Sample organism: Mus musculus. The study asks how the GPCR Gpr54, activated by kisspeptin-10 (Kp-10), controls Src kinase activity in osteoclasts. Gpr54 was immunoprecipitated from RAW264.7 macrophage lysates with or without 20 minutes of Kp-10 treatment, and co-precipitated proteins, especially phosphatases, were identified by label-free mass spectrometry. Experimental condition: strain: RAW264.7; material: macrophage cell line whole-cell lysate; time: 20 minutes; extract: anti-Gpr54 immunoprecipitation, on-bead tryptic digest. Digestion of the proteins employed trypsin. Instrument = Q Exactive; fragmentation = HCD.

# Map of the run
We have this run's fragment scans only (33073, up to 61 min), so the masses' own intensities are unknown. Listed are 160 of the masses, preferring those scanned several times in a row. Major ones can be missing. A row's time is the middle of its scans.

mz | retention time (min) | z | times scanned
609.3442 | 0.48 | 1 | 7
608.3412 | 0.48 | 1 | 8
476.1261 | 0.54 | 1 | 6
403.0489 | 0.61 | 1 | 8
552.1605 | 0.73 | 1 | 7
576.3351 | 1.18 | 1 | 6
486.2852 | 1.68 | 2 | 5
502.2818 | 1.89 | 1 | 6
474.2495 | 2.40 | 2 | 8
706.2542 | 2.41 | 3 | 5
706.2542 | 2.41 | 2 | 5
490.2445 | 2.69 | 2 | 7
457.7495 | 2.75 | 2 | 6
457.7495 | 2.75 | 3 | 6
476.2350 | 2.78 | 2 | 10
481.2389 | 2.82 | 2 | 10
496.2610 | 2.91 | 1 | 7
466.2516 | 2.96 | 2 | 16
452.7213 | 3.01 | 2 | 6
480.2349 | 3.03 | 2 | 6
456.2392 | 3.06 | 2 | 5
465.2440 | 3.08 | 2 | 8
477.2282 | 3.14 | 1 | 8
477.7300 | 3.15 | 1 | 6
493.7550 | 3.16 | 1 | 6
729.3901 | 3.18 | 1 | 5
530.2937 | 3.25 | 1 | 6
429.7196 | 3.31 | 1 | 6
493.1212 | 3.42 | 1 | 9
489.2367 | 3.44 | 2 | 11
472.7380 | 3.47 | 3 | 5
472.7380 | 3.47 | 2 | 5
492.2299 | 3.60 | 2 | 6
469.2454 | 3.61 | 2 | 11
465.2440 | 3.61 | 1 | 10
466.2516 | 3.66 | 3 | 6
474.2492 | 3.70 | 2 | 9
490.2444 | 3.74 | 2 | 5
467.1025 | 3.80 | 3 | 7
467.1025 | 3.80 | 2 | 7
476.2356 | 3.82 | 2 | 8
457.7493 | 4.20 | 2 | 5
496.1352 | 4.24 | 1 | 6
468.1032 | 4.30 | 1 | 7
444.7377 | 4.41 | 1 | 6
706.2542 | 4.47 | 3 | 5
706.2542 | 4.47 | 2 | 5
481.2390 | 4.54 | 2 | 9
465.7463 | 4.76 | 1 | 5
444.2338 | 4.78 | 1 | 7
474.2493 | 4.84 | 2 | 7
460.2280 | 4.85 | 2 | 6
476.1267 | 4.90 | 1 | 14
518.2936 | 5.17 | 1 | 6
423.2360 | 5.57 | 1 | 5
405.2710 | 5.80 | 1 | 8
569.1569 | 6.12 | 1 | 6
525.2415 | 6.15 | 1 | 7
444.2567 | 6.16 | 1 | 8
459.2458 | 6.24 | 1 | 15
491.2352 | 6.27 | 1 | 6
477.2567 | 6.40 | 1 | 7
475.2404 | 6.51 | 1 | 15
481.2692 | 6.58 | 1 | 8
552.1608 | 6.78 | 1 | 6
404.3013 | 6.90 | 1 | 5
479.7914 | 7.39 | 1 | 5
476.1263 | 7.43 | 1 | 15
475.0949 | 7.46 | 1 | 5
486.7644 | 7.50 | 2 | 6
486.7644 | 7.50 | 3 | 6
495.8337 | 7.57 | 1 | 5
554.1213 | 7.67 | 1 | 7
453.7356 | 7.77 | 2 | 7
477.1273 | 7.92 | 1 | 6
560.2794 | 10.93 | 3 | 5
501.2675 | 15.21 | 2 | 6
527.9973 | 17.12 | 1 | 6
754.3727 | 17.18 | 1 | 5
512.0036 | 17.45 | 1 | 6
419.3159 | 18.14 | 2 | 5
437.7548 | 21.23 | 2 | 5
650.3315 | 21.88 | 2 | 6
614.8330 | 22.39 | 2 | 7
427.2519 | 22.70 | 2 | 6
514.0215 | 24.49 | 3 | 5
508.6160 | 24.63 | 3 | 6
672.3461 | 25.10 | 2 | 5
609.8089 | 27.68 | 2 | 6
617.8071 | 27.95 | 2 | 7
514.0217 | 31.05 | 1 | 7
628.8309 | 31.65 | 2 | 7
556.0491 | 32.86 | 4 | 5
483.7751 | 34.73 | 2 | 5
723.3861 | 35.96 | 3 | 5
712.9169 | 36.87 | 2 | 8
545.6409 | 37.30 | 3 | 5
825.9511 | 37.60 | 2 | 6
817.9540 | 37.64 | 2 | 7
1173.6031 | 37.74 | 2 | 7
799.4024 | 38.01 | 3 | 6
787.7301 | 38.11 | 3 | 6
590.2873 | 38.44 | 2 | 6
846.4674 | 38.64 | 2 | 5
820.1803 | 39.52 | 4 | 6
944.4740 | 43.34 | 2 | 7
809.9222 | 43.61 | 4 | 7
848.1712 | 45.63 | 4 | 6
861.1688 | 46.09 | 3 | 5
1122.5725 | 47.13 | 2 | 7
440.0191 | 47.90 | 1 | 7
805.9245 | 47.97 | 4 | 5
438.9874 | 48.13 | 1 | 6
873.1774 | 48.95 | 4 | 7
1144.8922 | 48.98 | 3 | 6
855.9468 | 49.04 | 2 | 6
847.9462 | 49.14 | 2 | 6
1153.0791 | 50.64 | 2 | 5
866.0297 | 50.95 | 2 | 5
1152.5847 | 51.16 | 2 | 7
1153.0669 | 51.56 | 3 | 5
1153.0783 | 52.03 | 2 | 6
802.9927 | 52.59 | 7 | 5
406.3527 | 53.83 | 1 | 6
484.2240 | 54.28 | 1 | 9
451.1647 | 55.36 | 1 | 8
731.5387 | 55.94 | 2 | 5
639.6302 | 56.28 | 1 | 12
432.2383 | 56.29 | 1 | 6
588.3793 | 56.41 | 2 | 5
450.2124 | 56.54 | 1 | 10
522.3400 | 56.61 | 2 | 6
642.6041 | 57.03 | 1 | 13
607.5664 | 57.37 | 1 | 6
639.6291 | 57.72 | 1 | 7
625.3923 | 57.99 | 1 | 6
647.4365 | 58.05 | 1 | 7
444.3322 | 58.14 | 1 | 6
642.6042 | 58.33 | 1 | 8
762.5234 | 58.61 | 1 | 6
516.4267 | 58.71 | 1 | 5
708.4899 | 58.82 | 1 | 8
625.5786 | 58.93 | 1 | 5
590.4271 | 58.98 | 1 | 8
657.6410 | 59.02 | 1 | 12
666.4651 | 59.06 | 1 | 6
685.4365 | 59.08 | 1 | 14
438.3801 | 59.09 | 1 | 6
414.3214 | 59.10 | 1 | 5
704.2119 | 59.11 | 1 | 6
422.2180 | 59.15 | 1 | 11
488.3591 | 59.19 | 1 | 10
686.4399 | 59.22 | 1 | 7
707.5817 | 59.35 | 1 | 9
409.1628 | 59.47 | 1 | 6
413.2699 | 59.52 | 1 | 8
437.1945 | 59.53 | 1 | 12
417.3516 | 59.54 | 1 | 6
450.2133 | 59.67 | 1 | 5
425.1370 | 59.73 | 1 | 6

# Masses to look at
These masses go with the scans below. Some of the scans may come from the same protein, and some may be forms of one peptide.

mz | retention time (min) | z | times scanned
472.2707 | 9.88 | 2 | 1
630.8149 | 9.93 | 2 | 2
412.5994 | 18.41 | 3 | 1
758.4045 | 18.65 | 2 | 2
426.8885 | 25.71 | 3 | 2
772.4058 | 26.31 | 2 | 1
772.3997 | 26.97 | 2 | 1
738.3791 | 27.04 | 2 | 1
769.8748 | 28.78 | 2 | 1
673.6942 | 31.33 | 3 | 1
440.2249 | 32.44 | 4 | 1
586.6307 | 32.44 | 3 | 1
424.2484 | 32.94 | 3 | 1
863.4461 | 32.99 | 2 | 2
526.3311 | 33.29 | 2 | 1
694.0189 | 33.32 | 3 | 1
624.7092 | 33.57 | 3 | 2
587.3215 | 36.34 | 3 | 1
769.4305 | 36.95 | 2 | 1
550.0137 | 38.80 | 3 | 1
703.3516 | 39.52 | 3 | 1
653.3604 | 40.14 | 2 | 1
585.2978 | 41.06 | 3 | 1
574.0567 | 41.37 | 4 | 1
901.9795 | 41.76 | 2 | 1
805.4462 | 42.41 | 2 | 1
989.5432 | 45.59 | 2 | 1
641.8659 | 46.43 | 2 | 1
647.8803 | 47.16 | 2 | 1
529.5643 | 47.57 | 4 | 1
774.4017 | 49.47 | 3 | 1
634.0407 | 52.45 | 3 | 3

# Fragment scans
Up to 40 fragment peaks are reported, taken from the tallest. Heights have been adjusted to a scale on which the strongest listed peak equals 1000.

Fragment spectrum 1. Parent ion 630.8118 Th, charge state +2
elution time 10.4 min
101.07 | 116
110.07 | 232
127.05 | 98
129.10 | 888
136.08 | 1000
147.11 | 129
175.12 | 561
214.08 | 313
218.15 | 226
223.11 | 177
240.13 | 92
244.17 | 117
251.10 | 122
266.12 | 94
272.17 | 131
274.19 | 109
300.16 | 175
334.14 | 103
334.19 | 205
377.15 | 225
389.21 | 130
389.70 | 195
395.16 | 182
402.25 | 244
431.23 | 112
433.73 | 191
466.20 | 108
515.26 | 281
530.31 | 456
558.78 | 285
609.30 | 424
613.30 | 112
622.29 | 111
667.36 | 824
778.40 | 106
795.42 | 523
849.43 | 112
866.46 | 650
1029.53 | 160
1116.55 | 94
Ranking:
1. (+43.01)-TSYAQHQQVR - 90%
What each peak is: 101.07 (immonium Q), 110.07 (immonium H), 136.08 (immonium Y), 175.12 (y1), 214.08 (b2-H2O), 223.11 (int(SY-CO)), 251.10 (int(SY)), 266.12 (int(QH)), 274.19 (y2), 334.19 (y5(2+)), 377.15 (b3-H2O), 389.70 (y6-NH3(2+)), 395.16 (b3), 402.25 (y3), 433.73 (y7(2+)), 466.20 (b4), 515.26 (y8(2+)), 530.31 (y4), 558.78 (y9(2+)), 622.29 (parent-NH3(2+)), 667.36 (y5), 778.40 (y6-NH3), 795.42 (y6), 849.43 (y7-NH3), 866.46 (y7), 1029.53 (y8), 1116.55 (y9)

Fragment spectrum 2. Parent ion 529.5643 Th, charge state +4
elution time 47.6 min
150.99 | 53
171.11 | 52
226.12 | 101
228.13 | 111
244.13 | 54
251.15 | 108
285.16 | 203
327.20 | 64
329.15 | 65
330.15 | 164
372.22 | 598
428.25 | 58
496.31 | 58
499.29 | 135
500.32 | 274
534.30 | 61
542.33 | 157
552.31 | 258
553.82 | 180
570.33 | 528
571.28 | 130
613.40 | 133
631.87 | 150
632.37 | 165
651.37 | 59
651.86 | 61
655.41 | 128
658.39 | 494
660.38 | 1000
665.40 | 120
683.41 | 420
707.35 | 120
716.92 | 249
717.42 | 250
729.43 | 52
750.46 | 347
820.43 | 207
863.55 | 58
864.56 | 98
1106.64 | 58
Ranking:
1. (+27.99)-SKLAAAILGGVDQIHIKPGAK - 85%
What each peak is: 171.11 (int(LG)), 226.12 (b2-H2O), 228.13 (int(LGG)), 244.13 (b2), 251.15 (int(IH)), 327.20 (int(LAAA)), 329.15 (int(GGVD)), 372.22 (y4), 428.25 (b4), 496.31 (y9(2+)), 499.29 (b5), 500.32 (y5), 542.33 (a6), 552.31 (b6-H2O), 553.82 (y10(2+)), 570.33 (b6), 613.40 (y6), 631.87 (y12(2+)), 632.37 (y12(2+) isotope), 651.37 (y13-H2O(2+)), 651.86 (y13-NH3(2+)), 660.38 (y13(2+)), 665.40 (b7-H2O), 683.41 (b7), 716.92 (y14(2+)), 717.42 (y14(2+) isotope), 750.46 (y7), 863.55 (y8), 1106.64 (y10)

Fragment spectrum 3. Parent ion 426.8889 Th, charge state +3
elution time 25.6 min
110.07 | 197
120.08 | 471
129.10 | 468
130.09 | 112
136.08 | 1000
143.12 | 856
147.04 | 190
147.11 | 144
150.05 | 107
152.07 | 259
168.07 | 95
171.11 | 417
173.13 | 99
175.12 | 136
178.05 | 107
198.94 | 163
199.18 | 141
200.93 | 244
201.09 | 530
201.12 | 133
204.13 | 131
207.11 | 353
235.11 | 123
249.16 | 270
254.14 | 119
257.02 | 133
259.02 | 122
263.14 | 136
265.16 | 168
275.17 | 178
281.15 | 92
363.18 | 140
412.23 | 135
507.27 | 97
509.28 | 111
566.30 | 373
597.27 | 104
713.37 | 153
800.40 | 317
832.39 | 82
Ranking: no peptide assigned

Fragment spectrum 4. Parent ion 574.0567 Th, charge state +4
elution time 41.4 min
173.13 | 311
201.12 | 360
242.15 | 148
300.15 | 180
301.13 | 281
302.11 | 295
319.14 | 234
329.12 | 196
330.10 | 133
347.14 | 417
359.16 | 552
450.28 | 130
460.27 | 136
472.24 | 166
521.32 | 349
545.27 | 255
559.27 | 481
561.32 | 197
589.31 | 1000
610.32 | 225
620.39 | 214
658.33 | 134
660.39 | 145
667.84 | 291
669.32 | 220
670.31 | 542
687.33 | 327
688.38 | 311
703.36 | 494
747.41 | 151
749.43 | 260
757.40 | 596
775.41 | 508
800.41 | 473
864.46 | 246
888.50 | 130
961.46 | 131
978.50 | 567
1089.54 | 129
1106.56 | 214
Ranking:
1. GRVFEVSLADLQNDEVAFRK - 99%
What each peak is: 173.13 (int(SL-CO)), 201.12 (int(SL)), 242.15 (int(LQ)), 300.15 (int(LAD)), 450.28 (y3), 460.27 (b4), 521.32 (y4), 545.27 (y9-NH3(2+)), 561.32 (a5), 589.31 (b5), 610.32 (y10(2+)), 620.39 (y5), 660.39 (a6), 667.84 (y11(2+)), 688.38 (b6), 703.36 (y12(2+)), 747.41 (a7), 749.43 (y6), 757.40 (b7-H2O), 775.41 (b7), 864.46 (y7), 888.50 (b8), 978.50 (y8), 1089.54 (y9-NH3), 1106.56 (y9)

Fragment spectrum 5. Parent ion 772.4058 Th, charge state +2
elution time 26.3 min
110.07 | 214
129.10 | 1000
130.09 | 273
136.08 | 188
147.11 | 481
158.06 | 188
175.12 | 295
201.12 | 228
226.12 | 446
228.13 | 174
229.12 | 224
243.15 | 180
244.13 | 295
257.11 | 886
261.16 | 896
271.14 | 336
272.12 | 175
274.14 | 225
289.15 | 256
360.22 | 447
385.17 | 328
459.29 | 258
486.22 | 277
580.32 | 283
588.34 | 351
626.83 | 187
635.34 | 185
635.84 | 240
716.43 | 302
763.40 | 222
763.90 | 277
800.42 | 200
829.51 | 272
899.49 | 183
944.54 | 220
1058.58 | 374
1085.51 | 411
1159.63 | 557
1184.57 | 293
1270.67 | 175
Ranking:
1. (+27.99)-EVQTNDLKEVVNK - 90%
What each peak is: 129.10 (y1-H2O), 130.09 (y1-NH3), 147.11 (y1), 228.13 (int(VQ)), 229.12 (a2), 243.15 (y2-H2O), 244.13 (y2-NH3), 257.11 (b2), 261.16 (y2), 360.22 (y3), 385.17 (b3), 459.29 (y4), 486.22 (b4), 580.32 (y10(2+)), 588.34 (y5), 635.34 (y11-H2O(2+)), 635.84 (y11-NH3(2+)), 716.43 (y6), 763.40 (parent-H2O(2+)), 763.90 (parent-NH3(2+)), 829.51 (y7), 944.54 (y8), 1058.58 (y9), 1085.51 (b9), 1159.63 (y10), 1184.57 (b10), 1270.67 (y11-NH3)

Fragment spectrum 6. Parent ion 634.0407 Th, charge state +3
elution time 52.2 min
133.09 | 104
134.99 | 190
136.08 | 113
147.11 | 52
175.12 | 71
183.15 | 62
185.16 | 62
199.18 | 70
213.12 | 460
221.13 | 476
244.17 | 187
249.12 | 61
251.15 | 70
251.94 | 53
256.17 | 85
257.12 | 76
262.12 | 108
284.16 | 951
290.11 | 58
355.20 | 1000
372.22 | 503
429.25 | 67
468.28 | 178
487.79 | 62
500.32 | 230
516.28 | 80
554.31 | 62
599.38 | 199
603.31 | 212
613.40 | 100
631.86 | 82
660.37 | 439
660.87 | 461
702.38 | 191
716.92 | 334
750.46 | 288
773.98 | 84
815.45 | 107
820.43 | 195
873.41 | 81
Compared with scan 2, the neutral mass is about 215.13 Da lighter. The peaks in common include that scan's y4, y5, y6, y7, y12(2+), y13(2+) and y14(2+). Moved by the same mass: scan 2's b4 to 213.12 (b2 here), b5 to 284.16 (b3 here), b6 to 355.20 (b4 here), b7 to 468.28 (b5 here).
Ranking:
1. (+27.99)-LAAAILGGVDQIHIKPGAK - 85%
What each peak is: 147.11 (y1), 213.12 (b2), 251.15 (int(IH)), 256.17 (a3), 284.16 (b3), 355.20 (b4), 372.22 (y4), 468.28 (b5), 487.79 (y9-NH3(2+)), 500.32 (y5), 613.40 (y6), 631.86 (y12(2+)), 660.37 (y13(2+)), 660.87 (y13(2+) isotope), 716.92 (y14(2+)), 750.46 (y7)

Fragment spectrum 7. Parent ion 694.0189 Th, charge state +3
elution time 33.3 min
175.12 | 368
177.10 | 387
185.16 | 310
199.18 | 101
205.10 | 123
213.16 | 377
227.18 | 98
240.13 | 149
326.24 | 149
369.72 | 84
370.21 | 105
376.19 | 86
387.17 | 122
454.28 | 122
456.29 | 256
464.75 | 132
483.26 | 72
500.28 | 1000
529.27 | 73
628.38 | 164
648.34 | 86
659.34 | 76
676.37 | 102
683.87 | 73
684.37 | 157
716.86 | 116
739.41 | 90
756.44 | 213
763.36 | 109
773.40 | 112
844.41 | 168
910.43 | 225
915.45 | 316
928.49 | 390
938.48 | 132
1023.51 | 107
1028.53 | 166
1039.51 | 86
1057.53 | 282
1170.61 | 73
Ranking:
1. GFSDKLDFLEGDQKPVER - 99%
What each peak is: 175.12 (y1), 177.10 (a2), 205.10 (b2), 369.72 (y6-H2O(2+)), 370.21 (y6-NH3(2+)), 376.19 (int(LDF)), 464.75 (y8(2+)), 483.26 (y4-NH3), 500.28 (y4), 529.27 (y9(2+)), 628.38 (y5), 648.34 (b6), 659.34 (y11(2+)), 716.86 (y12(2+)), 739.41 (y6-NH3), 756.44 (y6), 763.36 (b7), 773.40 (y13(2+)), 910.43 (b8), 928.49 (y8), 938.48 (y16(2+)), 1023.51 (b9), 1039.51 (y9-H2O), 1057.53 (y9), 1170.61 (y10)

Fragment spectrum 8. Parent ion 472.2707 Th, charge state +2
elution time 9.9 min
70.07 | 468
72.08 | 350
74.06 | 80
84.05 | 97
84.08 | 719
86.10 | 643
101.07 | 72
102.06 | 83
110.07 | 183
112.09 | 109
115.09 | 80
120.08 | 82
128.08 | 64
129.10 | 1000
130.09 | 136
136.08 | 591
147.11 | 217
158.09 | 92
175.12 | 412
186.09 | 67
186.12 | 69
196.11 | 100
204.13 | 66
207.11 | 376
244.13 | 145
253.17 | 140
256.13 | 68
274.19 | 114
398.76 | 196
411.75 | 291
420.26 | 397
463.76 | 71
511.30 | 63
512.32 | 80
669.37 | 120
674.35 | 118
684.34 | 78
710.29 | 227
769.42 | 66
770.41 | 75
Ranking:
1. IRIEQER - 55%
What each peak is: 84.05 (immonium E-H2O), 86.10 (immonium L/I), 101.07 (immonium Q), 102.06 (immonium E), 112.09 (immonium R-NH3), 158.09 (y1-NH3), 175.12 (y1), 253.17 (b2-NH3), 463.76 (parent-NH3(2+)), 512.32 (b4), 674.35 (y5), 769.42 (b6)

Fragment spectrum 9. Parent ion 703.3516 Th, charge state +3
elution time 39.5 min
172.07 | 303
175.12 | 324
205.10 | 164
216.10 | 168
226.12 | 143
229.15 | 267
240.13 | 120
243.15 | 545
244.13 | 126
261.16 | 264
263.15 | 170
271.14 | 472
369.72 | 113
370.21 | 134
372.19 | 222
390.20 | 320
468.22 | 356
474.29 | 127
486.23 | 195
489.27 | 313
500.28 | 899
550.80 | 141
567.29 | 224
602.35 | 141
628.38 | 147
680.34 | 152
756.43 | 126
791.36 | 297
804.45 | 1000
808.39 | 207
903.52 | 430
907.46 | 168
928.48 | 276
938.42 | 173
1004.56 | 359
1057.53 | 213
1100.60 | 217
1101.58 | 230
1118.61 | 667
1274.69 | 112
Ranking: no peptide assigned

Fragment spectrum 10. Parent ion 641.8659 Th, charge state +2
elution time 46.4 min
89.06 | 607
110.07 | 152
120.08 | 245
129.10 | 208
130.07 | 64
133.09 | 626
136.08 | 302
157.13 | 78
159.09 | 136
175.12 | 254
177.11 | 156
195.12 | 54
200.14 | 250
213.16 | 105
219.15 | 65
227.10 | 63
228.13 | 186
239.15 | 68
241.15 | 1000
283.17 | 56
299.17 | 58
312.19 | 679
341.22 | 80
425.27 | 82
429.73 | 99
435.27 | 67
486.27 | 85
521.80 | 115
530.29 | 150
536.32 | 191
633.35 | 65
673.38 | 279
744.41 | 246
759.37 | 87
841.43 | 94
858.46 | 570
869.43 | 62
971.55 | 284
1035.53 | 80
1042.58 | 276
Ranking:
1. (+27.99)-IVALNAHTFLR - 85%
What each peak is: 110.07 (immonium H), 120.08 (immonium F), 175.12 (y1), 200.14 (int(LN-CO)), 213.16 (a2), 228.13 (int(LN)), 241.15 (b2), 299.17 (int(ALN)), 312.19 (b3), 425.27 (b4), 429.73 (y7(2+)), 435.27 (y3), 486.27 (y8(2+)), 521.80 (y9(2+)), 536.32 (y4), 633.35 (parent-NH3(2+)), 673.38 (y5), 744.41 (y6), 841.43 (y7-NH3), 858.46 (y7), 971.55 (y8), 1042.58 (y9)

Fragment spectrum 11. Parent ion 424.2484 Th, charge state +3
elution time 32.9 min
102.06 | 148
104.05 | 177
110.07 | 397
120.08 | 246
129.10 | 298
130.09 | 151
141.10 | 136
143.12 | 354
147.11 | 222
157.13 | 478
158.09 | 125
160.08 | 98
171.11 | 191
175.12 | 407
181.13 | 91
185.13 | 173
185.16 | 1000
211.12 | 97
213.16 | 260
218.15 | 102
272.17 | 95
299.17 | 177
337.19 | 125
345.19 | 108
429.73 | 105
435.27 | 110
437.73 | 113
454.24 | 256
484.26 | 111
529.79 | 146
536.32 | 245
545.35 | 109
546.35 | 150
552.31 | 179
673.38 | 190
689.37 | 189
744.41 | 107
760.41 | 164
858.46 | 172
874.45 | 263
Compared with scan 10, the neutral mass is about 11.99 Da lighter. The peaks in common include that scan's y1, y3 and y4.
Ranking:
1. IVALNAH(+15.99)TFLR - 70%
What each peak is: 110.07 (immonium H), 120.08 (immonium F), 143.12 (int(VA-CO)), 157.13 (int(AL-CO)), 158.09 (y1-NH3), 171.11 (int(VA)), 175.12 (y1), 185.13 (int(AL)), 185.16 (a2), 213.16 (b2), 299.17 (int(ALN)), 345.19 (y5(2+)), 435.27 (y3), 437.73 (y7(2+)), 529.79 (y9(2+)), 536.32 (y4), 689.37 (y5), 760.41 (y6), 874.45 (y7)

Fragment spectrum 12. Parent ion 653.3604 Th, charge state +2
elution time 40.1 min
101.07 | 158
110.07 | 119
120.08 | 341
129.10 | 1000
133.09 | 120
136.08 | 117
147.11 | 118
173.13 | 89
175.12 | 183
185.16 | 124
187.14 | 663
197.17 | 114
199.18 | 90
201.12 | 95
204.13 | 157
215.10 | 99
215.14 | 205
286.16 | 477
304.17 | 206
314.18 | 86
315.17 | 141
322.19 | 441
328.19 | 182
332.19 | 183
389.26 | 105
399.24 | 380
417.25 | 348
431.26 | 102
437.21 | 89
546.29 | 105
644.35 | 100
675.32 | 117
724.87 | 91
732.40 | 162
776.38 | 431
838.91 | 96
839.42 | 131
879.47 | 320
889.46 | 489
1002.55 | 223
Ranking:
1. (+27.99)-FKLITEDVQGK - 80%
2. FK(+27.99)LITEDVQGK - 10%
What each peak is, taking the likeliest candidate: 101.07 (immonium Q), 120.08 (immonium F), 129.10 (y1-H2O), 147.11 (y1), 187.14 (int(IT-CO)), 204.13 (y2), 215.10 (int(DV)), 215.14 (int(IT)), 286.16 (b2-H2O), 304.17 (b2), 314.18 (y3-H2O), 315.17 (y3-NH3), 332.19 (y3), 389.26 (a3), 399.24 (b3-H2O), 417.25 (b3), 431.26 (y4), 546.29 (y5), 644.35 (parent-H2O(2+)), 776.38 (y7), 889.46 (y8), 1002.55 (y9)

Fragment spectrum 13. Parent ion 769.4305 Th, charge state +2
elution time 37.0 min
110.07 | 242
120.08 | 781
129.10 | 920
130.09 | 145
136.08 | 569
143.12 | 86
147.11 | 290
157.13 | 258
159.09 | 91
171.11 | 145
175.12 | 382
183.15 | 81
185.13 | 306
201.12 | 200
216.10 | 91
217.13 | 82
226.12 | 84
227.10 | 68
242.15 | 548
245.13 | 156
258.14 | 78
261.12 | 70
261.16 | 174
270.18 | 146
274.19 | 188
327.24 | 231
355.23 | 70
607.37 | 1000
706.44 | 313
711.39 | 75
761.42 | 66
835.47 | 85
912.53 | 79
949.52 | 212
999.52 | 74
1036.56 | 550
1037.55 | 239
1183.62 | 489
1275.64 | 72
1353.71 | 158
Ranking:
1. ALGLFSNEVPHVVR - 99%
What each peak is: 110.07 (immonium H), 120.08 (immonium F), 143.12 (int(LG-CO)), 157.13 (a2), 171.11 (int(LG)), 175.12 (y1), 185.13 (b2), 242.15 (b3), 274.19 (y2), 327.24 (a4), 355.23 (b4), 607.37 (y5), 706.44 (y6), 835.47 (y7), 949.52 (y8), 1036.56 (y9), 1183.62 (y10), 1353.71 (y12)

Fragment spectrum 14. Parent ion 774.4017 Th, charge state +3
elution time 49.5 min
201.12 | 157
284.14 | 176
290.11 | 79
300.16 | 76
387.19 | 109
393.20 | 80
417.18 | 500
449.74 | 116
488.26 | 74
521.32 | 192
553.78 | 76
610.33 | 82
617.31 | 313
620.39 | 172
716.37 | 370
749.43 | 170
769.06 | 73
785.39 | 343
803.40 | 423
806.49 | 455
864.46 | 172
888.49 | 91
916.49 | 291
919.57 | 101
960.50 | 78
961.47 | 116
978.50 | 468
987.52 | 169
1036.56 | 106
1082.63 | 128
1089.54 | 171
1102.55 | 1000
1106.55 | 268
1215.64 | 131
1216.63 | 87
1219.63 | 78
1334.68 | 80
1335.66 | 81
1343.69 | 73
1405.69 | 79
Against scan 4, the neutral mass is about 27.99 Da heavier. Shared peaks include scan 4's y4, y5, y6, y7, y8, y9 and y10(2+). Shifted by that mass: that scan's b4 to 488.26, b5 to 617.31, b6 to 716.37, b7 to 803.40, b8 to 916.49.
Ranking:
1. (+27.99)-GRVFEVSLADLQNDEVAFRK - 75%
What each peak is: 201.12 (int(SL)), 300.16 (b5-H2O(2+)), 387.19 (int(SLAD)), 393.20 (b7-H2O(2+)), 449.74 (b8-H2O(2+)), 488.26 (b4), 521.32 (y4), 553.78 (y9(2+)), 610.33 (y10(2+)), 617.31 (b5), 620.39 (y5), 716.37 (b6), 749.43 (y6), 785.39 (b7-H2O), 803.40 (b7), 864.46 (y7), 888.49 (a8), 916.49 (b8), 960.50 (y8-H2O), 961.47 (y8-NH3), 978.50 (y8), 987.52 (b9), 1089.54 (y9-NH3), 1102.55 (b10), 1106.55 (y9), 1215.64 (b11), 1219.63 (y10), 1334.68 (y11), 1343.69 (b12), 1405.69 (y12)

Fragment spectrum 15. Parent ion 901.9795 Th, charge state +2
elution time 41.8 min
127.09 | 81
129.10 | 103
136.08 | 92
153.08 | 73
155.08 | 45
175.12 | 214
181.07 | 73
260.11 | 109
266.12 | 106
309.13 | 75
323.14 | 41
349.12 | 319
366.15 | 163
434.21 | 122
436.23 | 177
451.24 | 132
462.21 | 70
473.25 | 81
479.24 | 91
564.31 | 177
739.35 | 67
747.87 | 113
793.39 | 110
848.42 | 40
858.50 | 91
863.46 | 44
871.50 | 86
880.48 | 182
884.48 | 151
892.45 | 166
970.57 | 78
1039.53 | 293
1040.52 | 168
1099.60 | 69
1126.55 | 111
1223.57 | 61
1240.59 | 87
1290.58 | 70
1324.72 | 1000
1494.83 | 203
Ranking:
1. (+43.01)-HQGLPQEVLNENLLR - 90%
What each peak is: 153.08 (a1), 175.12 (y1), 181.07 (b1), 309.13 (b2), 349.12 (b3-NH3), 366.15 (b3), 462.21 (b4-NH3), 479.24 (b4), 871.50 (y7), 970.57 (y8), 1324.72 (y11), 1494.83 (y13)

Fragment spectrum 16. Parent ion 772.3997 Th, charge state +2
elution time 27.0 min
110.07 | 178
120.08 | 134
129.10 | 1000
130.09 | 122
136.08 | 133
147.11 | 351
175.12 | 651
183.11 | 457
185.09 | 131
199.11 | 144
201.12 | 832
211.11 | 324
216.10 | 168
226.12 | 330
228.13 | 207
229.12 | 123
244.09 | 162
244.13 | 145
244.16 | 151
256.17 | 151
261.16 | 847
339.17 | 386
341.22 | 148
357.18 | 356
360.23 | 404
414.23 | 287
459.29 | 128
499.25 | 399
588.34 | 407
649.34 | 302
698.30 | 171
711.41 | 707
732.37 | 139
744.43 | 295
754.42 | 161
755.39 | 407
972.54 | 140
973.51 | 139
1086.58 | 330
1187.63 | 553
The same precursor as scan 5. A modification may sit on another residue here, which would move the fragments between the two sites. Recurring here: scan 5's y1, y2, y3, y4 and y5.
Ranking:
1. EVQTNDLK(+27.99)EVVNK - 90%
What each peak is: 129.10 (y1-H2O), 130.09 (y1-NH3), 147.11 (y1), 201.12 (a2), 211.11 (b2-H2O), 216.10 (int(TN)), 228.13 (int(VQ)), 229.12 (b2), 244.13 (y2-NH3), 261.16 (y2), 339.17 (b3-H2O), 357.18 (b3), 360.23 (y3), 459.29 (y4), 499.25 (int(NDLK(+27.99))), 588.34 (y5), 649.34 (y11-H2O(2+)), 744.43 (y6), 972.54 (y8), 1086.58 (y9), 1187.63 (y10)

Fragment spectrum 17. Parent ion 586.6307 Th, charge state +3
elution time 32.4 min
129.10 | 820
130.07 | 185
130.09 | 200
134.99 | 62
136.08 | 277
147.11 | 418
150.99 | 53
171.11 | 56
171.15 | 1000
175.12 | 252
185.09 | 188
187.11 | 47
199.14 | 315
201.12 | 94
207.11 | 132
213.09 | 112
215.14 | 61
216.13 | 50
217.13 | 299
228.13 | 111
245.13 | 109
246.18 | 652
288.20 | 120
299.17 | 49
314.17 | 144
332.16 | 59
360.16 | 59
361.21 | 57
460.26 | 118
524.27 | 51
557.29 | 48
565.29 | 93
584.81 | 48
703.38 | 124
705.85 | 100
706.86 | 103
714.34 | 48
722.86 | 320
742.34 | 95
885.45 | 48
Ranking:
1. VVDPFSKKDW(+31.99)YDVK - 90%
What each peak is: 129.10 (y1-H2O), 130.09 (y1-NH3), 136.08 (immonium Y), 147.11 (y1), 171.15 (a2), 185.09 (int(DP-CO)), 199.14 (b2), 213.09 (int(DP)), 216.13 (int(SK)), 217.13 (int(PF-CO)), 245.13 (int(PF)), 246.18 (y2), 314.17 (b3), 332.16 (int(PFS)), 360.16 (int(DPF)), 361.21 (y3), 460.26 (int(PFSK)), 524.27 (y4), 557.29 (y8(2+)), 703.38 (int(PFSKKD)), 714.34 (y11-NH3(2+)), 722.86 (y11(2+)), 742.34 (y5)

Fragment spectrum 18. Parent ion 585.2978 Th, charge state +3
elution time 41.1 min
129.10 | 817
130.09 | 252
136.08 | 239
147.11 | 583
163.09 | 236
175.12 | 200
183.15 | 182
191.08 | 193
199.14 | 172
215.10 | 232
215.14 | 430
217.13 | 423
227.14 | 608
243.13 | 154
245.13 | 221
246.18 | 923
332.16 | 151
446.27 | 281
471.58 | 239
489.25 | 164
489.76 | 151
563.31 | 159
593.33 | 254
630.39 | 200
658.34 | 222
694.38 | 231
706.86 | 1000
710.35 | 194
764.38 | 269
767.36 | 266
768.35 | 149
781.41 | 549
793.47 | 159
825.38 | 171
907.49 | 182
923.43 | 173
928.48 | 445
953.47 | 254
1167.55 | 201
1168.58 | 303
Ranking:
1. (+27.99)-VVDPFSKKDWYDVK - 80%
What each peak is: 129.10 (y1-H2O), 130.09 (y1-NH3), 136.08 (immonium Y), 147.11 (y1), 199.14 (a2), 215.10 (int(VD)), 217.13 (int(PF-CO)), 227.14 (b2), 245.13 (int(PF)), 246.18 (y2), 332.16 (int(PFS)), 471.58 (y11(3+)), 658.34 (y10(2+)), 706.86 (y11(2+)), 710.35 (y5), 764.38 (y12(2+)), 825.38 (y6), 953.47 (y7)

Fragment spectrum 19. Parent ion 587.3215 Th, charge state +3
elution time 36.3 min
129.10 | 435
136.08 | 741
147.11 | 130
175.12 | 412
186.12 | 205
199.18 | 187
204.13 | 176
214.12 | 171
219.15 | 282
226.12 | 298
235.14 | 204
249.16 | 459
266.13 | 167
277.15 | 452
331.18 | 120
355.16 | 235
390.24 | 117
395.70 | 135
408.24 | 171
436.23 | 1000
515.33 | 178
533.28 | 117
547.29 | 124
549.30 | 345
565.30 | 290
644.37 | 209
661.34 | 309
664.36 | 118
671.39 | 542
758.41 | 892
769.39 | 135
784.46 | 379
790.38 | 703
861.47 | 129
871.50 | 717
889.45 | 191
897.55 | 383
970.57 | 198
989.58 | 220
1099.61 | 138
Compared with scan 15, the neutral mass is about 43.00 Da lighter. Recurring here: that scan's y1, y7 and y8. Moved by the same mass: that scan's b2 to 266.13, b4 to 436.23.
Ranking:
1. HQGLPQEVLNENLLR - 99%
What each peak is: 175.12 (y1), 226.12 (int(PQ)), 266.13 (b2), 331.18 (b6(2+)), 355.16 (int(PQE)), 395.70 (b7(2+)), 408.24 (a4), 436.23 (b4), 515.33 (y4), 533.28 (b5), 644.37 (y5), 661.34 (b6), 758.41 (y6), 790.38 (b7), 871.50 (y7), 889.45 (b8), 970.57 (y8), 1099.61 (y9)

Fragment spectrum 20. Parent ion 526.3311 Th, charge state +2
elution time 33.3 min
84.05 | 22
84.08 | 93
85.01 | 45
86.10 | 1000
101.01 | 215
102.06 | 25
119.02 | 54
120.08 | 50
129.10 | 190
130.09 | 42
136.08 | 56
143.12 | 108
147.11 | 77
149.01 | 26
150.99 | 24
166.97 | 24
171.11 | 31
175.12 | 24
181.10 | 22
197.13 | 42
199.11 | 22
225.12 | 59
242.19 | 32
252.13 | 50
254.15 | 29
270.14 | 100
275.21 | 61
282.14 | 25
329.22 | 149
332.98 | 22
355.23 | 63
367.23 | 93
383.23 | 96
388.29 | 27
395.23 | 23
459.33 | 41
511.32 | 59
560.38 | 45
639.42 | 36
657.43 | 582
Ranking:
1. (-17.03)-QLGLPTALKK - 99%
What each peak is: 84.05 (a1), 84.08 (immonium K-NH3), 86.10 (immonium L/I), 129.10 (y1-H2O), 130.09 (y1-NH3), 143.12 (int(LG-CO)), 147.11 (y1), 171.11 (int(LG)), 181.10 (int(PT-H2O)), 197.13 (a2), 199.11 (int(PT)), 225.12 (b2), 242.19 (int(LK)), 252.13 (int(PTA-H2O)), 254.15 (a3), 270.14 (int(PTA)), 275.21 (y2), 282.14 (b3), 329.22 (y6(2+)), 367.23 (a4), 383.23 (int(LPTA)), 388.29 (y3), 395.23 (b4), 459.33 (y4), 511.32 (int(PTALK)), 560.38 (y5), 639.42 (y6-H2O), 657.43 (y6)

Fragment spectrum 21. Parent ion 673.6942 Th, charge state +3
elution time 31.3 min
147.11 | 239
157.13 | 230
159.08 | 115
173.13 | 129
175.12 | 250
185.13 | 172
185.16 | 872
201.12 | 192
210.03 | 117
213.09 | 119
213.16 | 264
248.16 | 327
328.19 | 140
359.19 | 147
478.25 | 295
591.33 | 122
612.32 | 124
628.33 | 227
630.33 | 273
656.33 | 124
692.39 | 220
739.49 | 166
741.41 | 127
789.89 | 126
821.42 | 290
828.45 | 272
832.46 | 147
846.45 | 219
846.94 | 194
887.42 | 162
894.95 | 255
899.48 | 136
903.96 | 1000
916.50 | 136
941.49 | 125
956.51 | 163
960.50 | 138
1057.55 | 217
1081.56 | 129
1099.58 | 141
Ranking:
1. VIDLTRNEGTVETLTETK - 99%
What each peak is: 147.11 (y1), 159.08 (int(GT)), 173.13 (int(TV-CO)), 185.16 (a2), 201.12 (int(TV)), 213.16 (b2), 248.16 (y2), 328.19 (b3), 359.19 (y3-H2O), 478.25 (y4), 591.33 (y5), 692.39 (y6), 789.89 (y14(2+)), 821.42 (y7), 846.45 (y15(2+)), 894.95 (y16-H2O(2+)), 903.96 (y16(2+)), 960.50 (y17(2+)), 1081.56 (b10-H2O), 1099.58 (b10)

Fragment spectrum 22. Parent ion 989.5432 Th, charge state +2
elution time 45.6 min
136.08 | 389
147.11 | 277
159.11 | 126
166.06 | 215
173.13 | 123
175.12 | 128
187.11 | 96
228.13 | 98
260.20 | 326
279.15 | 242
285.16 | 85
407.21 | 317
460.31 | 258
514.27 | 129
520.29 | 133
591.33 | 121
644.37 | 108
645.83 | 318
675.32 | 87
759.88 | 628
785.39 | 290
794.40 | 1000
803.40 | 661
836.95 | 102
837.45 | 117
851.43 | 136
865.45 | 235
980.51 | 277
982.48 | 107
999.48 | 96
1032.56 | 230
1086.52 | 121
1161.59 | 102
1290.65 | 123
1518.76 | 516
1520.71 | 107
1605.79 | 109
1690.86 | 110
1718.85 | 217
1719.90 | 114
Ranking:
1. (+27.99)-HLQLAIRGDEELDSLIK - 90%
What each peak is: 147.11 (y1), 166.06 (b1), 260.20 (y2), 279.15 (b2), 407.21 (b3), 460.31 (y4), 520.29 (b4), 591.33 (b5), 645.83 (b11(2+)), 759.88 (b13(2+)), 794.40 (b14-H2O(2+)), 803.40 (b14(2+)), 851.43 (b15-NH3(2+)), 1032.56 (b9), 1290.65 (b11), 1518.76 (b13), 1605.79 (b14)

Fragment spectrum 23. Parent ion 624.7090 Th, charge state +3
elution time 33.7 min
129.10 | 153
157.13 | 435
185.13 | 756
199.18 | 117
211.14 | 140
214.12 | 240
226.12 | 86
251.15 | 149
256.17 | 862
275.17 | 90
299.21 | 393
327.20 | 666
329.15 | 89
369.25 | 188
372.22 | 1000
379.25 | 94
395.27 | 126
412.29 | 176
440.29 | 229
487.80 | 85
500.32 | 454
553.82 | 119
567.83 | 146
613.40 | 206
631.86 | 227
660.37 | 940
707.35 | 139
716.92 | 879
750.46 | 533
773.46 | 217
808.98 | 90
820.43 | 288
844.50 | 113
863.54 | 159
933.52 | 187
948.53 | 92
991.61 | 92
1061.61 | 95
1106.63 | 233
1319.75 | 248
Relative to scan 6, the neutral mass is about 28.00 Da lighter. Recurring here: that scan's y4, y5, y6, y7, y12(2+), y13(2+) and y14(2+). Moved by the same mass: scan 6's b2 to 185.13, b3 to 256.17, b4 to 327.20, b5 to 440.29.
Ranking:
1. LAAAILGGVDQIHIKPGAK - 99%
What each peak is: 129.10 (y1-H2O), 157.13 (a2), 185.13 (b2), 214.12 (int(AAA)), 226.12 (int(PGA)), 251.15 (int(IH)), 256.17 (b3), 275.17 (y3), 299.21 (a4), 327.20 (b4), 329.15 (int(GGVD)), 369.25 (int(AAIL)), 372.22 (y4), 379.25 (int(HIK)), 412.29 (a5), 440.29 (b5), 487.80 (y9-NH3(2+)), 500.32 (y5), 553.82 (y10(2+)), 613.40 (y6), 631.86 (y12(2+)), 660.37 (y13(2+)), 716.92 (y14(2+)), 750.46 (y7), 773.46 (y15(2+)), 808.98 (y16(2+)), 844.50 (y17(2+)), 863.54 (y8), 991.61 (y9), 1106.63 (y10), 1319.75 (y13)

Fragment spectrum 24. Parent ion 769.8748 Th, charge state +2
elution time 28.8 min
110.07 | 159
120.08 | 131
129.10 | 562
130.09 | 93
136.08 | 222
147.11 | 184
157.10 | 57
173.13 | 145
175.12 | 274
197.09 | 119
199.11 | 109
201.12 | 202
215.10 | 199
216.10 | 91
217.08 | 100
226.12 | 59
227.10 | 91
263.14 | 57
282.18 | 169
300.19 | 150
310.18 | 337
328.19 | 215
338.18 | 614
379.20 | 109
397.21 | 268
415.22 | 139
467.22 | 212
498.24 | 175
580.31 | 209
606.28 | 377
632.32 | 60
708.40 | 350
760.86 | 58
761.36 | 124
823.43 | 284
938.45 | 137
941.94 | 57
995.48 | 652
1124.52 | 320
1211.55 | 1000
Ranking:
1. (+27.99)-VSISEGDDKIEYR - 90%
What each peak is: 136.08 (immonium Y), 173.13 (int(SI-CO)), 175.12 (y1), 197.09 (b2-H2O), 201.12 (int(SI)), 215.10 (b2), 217.08 (int(SE)), 300.19 (a3), 310.18 (b3-H2O), 328.19 (b3), 338.18 (y2), 397.21 (b4-H2O), 415.22 (b4), 467.22 (y3), 498.24 (y8(2+)), 580.31 (y4), 606.28 (y10(2+)), 708.40 (y5), 760.86 (parent-H2O(2+)), 761.36 (parent-NH3(2+)), 823.43 (y6), 938.45 (y7), 995.48 (y8), 1124.52 (y9), 1211.55 (y10)

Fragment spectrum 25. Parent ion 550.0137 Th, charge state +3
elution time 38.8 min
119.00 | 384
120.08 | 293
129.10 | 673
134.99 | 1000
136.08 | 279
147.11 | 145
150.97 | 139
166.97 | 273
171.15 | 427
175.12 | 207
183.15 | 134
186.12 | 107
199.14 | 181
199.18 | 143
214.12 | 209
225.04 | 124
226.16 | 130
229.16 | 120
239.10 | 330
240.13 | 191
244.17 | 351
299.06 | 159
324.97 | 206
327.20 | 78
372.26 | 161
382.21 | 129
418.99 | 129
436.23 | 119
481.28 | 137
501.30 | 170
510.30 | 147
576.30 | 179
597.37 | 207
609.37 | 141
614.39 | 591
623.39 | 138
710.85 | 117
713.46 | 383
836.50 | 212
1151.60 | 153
Ranking:
1. (+43.01)-GLLKPGLNVVLEKPK - 85%
What each peak is: 129.10 (y1-H2O), 147.11 (y1), 186.12 (a2), 214.12 (b2), 226.16 (y2-H2O), 244.17 (y2), 327.20 (b3), 372.26 (y3), 382.21 (int(PGLN)), 481.28 (int(PGLNV)), 501.30 (y4), 597.37 (y11(2+)), 609.37 (b6), 614.39 (y5), 713.46 (y6), 836.50 (b8)

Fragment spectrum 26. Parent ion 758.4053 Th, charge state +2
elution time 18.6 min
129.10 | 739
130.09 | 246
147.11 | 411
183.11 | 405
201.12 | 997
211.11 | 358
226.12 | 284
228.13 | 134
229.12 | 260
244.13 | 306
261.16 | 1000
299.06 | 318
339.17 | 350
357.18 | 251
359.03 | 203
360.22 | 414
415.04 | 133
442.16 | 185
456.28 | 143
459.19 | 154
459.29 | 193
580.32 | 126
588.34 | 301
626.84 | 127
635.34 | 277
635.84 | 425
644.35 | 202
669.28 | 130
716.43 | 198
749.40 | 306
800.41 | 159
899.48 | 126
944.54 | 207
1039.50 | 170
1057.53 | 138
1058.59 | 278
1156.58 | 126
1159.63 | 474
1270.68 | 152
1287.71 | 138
Against scan 16, the neutral mass is about 27.99 Da lighter. Recurring here: scan 16's b2, b3, y1, y2, y3, y4 and y5. Moved by the same mass: scan 16's y6 to 716.43, y8 to 944.54, y9 to 1058.59, y10 to 1159.63.
Ranking:
1. EVQTNDLKEVVNK - 99%
What each peak is: 129.10 (y1-H2O), 130.09 (y1-NH3), 147.11 (y1), 201.12 (a2), 211.11 (b2-H2O), 228.13 (int(VQ)), 229.12 (b2), 244.13 (y2-NH3), 261.16 (y2), 339.17 (b3-H2O), 357.18 (b3), 360.22 (y3), 456.28 (int(KEVV)), 459.19 (int(QTND)), 459.29 (y4), 580.32 (y10(2+)), 588.34 (y5), 635.34 (y11-H2O(2+)), 635.84 (y11-NH3(2+)), 644.35 (y11(2+)), 669.28 (b6-H2O), 716.43 (y6), 749.40 (parent-H2O(2+)), 944.54 (y8), 1039.50 (b9-H2O), 1057.53 (b9), 1058.59 (y9), 1156.58 (b10), 1159.63 (y10), 1270.68 (y11-NH3), 1287.71 (y11)

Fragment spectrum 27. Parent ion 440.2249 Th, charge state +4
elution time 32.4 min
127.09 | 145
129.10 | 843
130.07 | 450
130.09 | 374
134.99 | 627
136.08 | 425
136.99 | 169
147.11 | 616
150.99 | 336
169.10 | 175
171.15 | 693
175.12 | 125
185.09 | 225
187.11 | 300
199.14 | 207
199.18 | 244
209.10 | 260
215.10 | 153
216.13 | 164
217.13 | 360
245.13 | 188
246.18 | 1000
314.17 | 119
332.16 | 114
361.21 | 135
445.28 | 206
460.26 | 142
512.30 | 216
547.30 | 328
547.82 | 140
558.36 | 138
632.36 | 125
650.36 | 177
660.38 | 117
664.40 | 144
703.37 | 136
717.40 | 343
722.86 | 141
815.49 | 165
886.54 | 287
Ranking:
1. VVDPFSKKDW(+31.99)YDVK - 35%
What each peak is: 129.10 (y1-H2O), 130.09 (y1-NH3), 136.08 (immonium Y), 147.11 (y1), 171.15 (a2), 199.14 (b2), 246.18 (y2), 314.17 (b3), 332.16 (int(PFS)), 361.21 (y3), 703.37 (int(PFSKKD)), 722.86 (y11(2+))

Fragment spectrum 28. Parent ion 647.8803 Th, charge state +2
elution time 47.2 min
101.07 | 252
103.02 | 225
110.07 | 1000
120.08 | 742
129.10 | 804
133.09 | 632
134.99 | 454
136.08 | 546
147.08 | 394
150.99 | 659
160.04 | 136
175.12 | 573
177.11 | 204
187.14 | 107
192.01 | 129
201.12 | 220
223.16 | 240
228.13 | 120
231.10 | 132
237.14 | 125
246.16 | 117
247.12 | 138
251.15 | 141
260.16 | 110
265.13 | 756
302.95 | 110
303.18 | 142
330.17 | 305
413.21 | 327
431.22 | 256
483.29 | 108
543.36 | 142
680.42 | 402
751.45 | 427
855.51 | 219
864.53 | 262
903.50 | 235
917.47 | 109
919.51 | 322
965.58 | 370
Ranking:
1. (+27.99)-TTVTLAHLLAAR - 80%
What each peak is: 110.07 (immonium H), 175.12 (y1), 231.10 (b2), 246.16 (y2), 330.17 (b3), 413.21 (b4-H2O), 431.22 (b4), 483.29 (y9(2+)), 543.36 (y5), 680.42 (y6), 751.45 (y7), 864.53 (y8), 965.58 (y9)

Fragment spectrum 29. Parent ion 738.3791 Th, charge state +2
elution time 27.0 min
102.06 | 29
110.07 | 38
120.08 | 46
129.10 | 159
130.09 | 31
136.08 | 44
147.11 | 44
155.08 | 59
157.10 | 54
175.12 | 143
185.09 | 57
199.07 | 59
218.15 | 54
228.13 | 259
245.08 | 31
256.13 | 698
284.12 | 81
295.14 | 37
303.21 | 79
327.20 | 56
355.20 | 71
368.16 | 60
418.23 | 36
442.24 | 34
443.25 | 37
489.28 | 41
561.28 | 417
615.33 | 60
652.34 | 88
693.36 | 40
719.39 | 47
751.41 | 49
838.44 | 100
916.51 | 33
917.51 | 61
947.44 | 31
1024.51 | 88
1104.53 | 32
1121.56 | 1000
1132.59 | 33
Ranking:
1. (+27.99)-NLVPGESVYGEKR - 85%
What each peak is: 102.06 (immonium E), 136.08 (immonium Y), 155.08 (int(PG)), 175.12 (y1), 228.13 (a2), 256.13 (b2), 284.12 (int(PGE)), 303.21 (y2), 327.20 (a3), 355.20 (b3), 489.28 (y4), 561.28 (y10(2+)), 652.34 (y5), 751.41 (y6), 838.44 (y7), 1024.51 (y9), 1104.53 (y10-NH3), 1121.56 (y10)

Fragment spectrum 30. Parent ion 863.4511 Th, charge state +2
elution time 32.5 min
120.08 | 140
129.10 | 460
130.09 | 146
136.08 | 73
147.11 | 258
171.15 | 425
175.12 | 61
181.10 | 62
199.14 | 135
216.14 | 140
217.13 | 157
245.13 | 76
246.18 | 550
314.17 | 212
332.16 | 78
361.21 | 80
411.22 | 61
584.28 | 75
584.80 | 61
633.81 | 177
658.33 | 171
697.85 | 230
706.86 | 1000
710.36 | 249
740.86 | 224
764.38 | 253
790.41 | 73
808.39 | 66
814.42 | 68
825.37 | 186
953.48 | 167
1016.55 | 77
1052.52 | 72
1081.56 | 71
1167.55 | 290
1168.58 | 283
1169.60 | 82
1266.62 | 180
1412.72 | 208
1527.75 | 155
Relative to scan 17, the neutral mass is about 31.98 Da lighter. Shared peaks include scan 17's b2, b3, y1, y2 and y3. Shifted by that mass, divided by the ion's charge: that scan's y5 to 710.36, y11(2+) to 706.86.
Ranking:
1. VVDPFSKKDWYDVK - 99%
What each peak is: 120.08 (immonium F), 129.10 (y1-H2O), 130.09 (y1-NH3), 136.08 (immonium Y), 147.11 (y1), 171.15 (a2), 199.14 (b2), 216.14 (int(SK)), 217.13 (int(PF-CO)), 245.13 (int(PF)), 246.18 (y2), 314.17 (b3), 332.16 (int(PFS)), 361.21 (y3), 411.22 (b4), 584.80 (y9(2+)), 658.33 (y10(2+)), 697.85 (y11-H2O(2+)), 706.86 (y11(2+)), 710.36 (y5), 740.86 (b12(2+)), 764.38 (y12(2+)), 825.37 (y6), 953.48 (y7), 1016.55 (b9), 1081.56 (y8), 1168.58 (y9), 1412.72 (y11), 1527.75 (y12)

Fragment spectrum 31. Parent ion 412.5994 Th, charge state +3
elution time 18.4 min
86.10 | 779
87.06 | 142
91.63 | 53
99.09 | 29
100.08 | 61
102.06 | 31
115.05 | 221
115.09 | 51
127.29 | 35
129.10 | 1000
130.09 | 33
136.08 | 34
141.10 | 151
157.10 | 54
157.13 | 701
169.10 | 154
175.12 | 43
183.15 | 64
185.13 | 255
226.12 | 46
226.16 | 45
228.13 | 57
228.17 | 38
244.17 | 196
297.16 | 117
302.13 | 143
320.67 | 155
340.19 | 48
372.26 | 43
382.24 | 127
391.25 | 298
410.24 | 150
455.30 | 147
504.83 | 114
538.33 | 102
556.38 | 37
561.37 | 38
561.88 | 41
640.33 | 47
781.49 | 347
Ranking:
1. (+43.01)-ALVKPQAIKPK - 85%
What each peak is: 86.10 (immonium L/I), 87.06 (a1), 115.05 (b1), 129.10 (y1-H2O), 130.09 (y1-NH3), 226.16 (y2-H2O), 228.13 (b2), 244.17 (y2), 297.16 (int(PQA)), 372.26 (y3), 391.25 (y7(2+)), 410.24 (int(PQAI)), 455.30 (b4), 504.83 (y9(2+)), 538.33 (int(PQAIK)), 556.38 (y5), 561.37 (y10(2+)), 561.88 (y10(2+) isotope), 781.49 (y7)

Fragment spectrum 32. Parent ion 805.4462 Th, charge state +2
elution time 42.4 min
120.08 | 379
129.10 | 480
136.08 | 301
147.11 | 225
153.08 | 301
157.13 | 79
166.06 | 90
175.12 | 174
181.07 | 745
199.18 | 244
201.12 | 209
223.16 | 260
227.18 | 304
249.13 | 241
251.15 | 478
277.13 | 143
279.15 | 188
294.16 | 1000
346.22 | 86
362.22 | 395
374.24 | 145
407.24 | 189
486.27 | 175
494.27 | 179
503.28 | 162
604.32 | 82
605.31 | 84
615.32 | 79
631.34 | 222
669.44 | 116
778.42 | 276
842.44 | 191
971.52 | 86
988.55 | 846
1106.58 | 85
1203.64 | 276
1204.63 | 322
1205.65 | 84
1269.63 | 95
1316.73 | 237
Ranking:
1. (+43.01)-HLLSQPLFQENLK - 85%
What each peak is: 120.08 (immonium F), 129.10 (y1-H2O), 147.11 (y1), 153.08 (a1), 181.07 (b1), 199.18 (int(LL-CO)), 201.12 (int(LS)), 227.18 (int(LL)), 294.16 (b2), 374.24 (y3), 407.24 (b3), 486.27 (int(QPLF)), 494.27 (b4), 503.28 (y4), 604.32 (b5-H2O), 605.31 (b5-NH3), 631.34 (y5), 971.52 (y8-NH3), 988.55 (y8), 1203.64 (y10), 1316.73 (y11)

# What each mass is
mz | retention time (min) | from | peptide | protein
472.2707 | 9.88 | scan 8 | IRIEQER (uncertain) | -
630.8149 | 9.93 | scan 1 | (+43.01)-TSYAQHQQVR | Rps3a
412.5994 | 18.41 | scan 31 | (+43.01)-ALVKPQAIKPK | Rpl29
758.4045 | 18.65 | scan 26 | EVQTNDLKEVVNK | Rps3a
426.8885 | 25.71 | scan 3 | unknown | -
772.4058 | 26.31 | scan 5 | (+27.99)-EVQTNDLKEVVNK | Rps3a
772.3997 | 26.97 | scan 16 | EVQTNDLK(+27.99)EVVNK | Rps3a
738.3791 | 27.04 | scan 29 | (+27.99)-NLVPGESVYGEKR | Fbl
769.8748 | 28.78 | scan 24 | (+27.99)-VSISEGDDKIEYR | Fbl
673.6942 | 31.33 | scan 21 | VIDLTRNEGTVETLTETK | Ddx24
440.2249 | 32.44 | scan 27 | VVDPFSKKDW(+31.99)YDVK (only a guess) | Rps3a, if the peptide is right
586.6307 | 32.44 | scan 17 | VVDPFSKKDW(+31.99)YDVK | Rps3a
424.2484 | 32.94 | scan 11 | IVALNAH(+15.99)TFLR (uncertain) | Fbl (or a close relative), if the peptide is right
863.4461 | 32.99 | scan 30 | VVDPFSKKDWYDVK | Rps3a
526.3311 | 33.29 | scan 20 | (-17.03)-QLGLPTALKK | Mrto4
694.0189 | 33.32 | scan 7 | GFSDKLDFLEGDQKPVER | Ebna1bp2
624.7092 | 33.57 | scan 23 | LAAAILGGVDQIHIKPGAK | Fbl
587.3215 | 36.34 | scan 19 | HQGLPQEVLNENLLR | CSN1S1 of Bos taurus, a contaminant
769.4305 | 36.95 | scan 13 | ALGLFSNEVPHVVR | Wdr36
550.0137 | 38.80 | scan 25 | (+43.01)-GLLKPGLNVVLEKPK | Ebna1bp2
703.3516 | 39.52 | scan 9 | unknown | -
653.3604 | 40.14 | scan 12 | (+27.99)-FKLITEDVQGK (site uncertain) | Rps3a
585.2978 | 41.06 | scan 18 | (+27.99)-VVDPFSKKDWYDVK (uncertain) | Rps3a, if the peptide is right
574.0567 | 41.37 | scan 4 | GRVFEVSLADLQNDEVAFRK | Rps3a
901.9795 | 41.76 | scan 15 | (+43.01)-HQGLPQEVLNENLLR | CSN1S1 of Bos taurus, a contaminant
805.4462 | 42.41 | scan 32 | (+43.01)-HLLSQPLFQENLK | Ddx24
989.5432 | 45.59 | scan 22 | (+27.99)-HLQLAIRGDEELDSLIK | H2az1 (or a close relative)
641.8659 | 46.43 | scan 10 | (+27.99)-IVALNAHTFLR | Fbl (or a close relative)
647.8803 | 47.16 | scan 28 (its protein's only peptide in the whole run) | (+27.99)-TTVTLAHLLAAR (uncertain) | Fam98b, if the peptide is right (rests on one peptide)
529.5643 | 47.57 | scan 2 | (+27.99)-SKLAAAILGGVDQIHIKPGAK | Fbl
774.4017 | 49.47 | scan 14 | (+27.99)-GRVFEVSLADLQNDEVAFRK (uncertain) | Rps3a, if the peptide is right
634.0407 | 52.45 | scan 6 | (+27.99)-LAAAILGGVDQIHIKPGAK | Fbl

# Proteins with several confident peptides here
- Scans 1, 4, 5, 12, 16, 17, 26 and 30: 5 peptides of Small ribosomal subunit protein eS1 (Rps3a, P97351). These scans cover residues 21-34, 64-94, 153-162 and 175-187 of its 264 residues. Scans 14, 18 and 27 may belong here too.
- Scans 2, 6, 10, 23, 24 and 29: 5 peptides of rRNA 2'-O-methyltransferase fibrillarin (Fbl, P35550). These scans cover residues 116-141, 148-168 and 251-261 of its 327 residues. 1 of the peptides could also come from a close relative. Scan 11 may belong here too.
- Scans 7 and 25: 2 peptides of Probable rRNA-processing protein EBP2 (Ebna1bp2, Q9D903). These scans cover residues 30-44 and 205-222 of its 306 residues.
- Scans 21 and 32: 2 peptides of ATP-dependent RNA helicase DDX24 (Ddx24, Q9ESV0). These scans cover residues 550-567 and 794-806 of its 857 residues.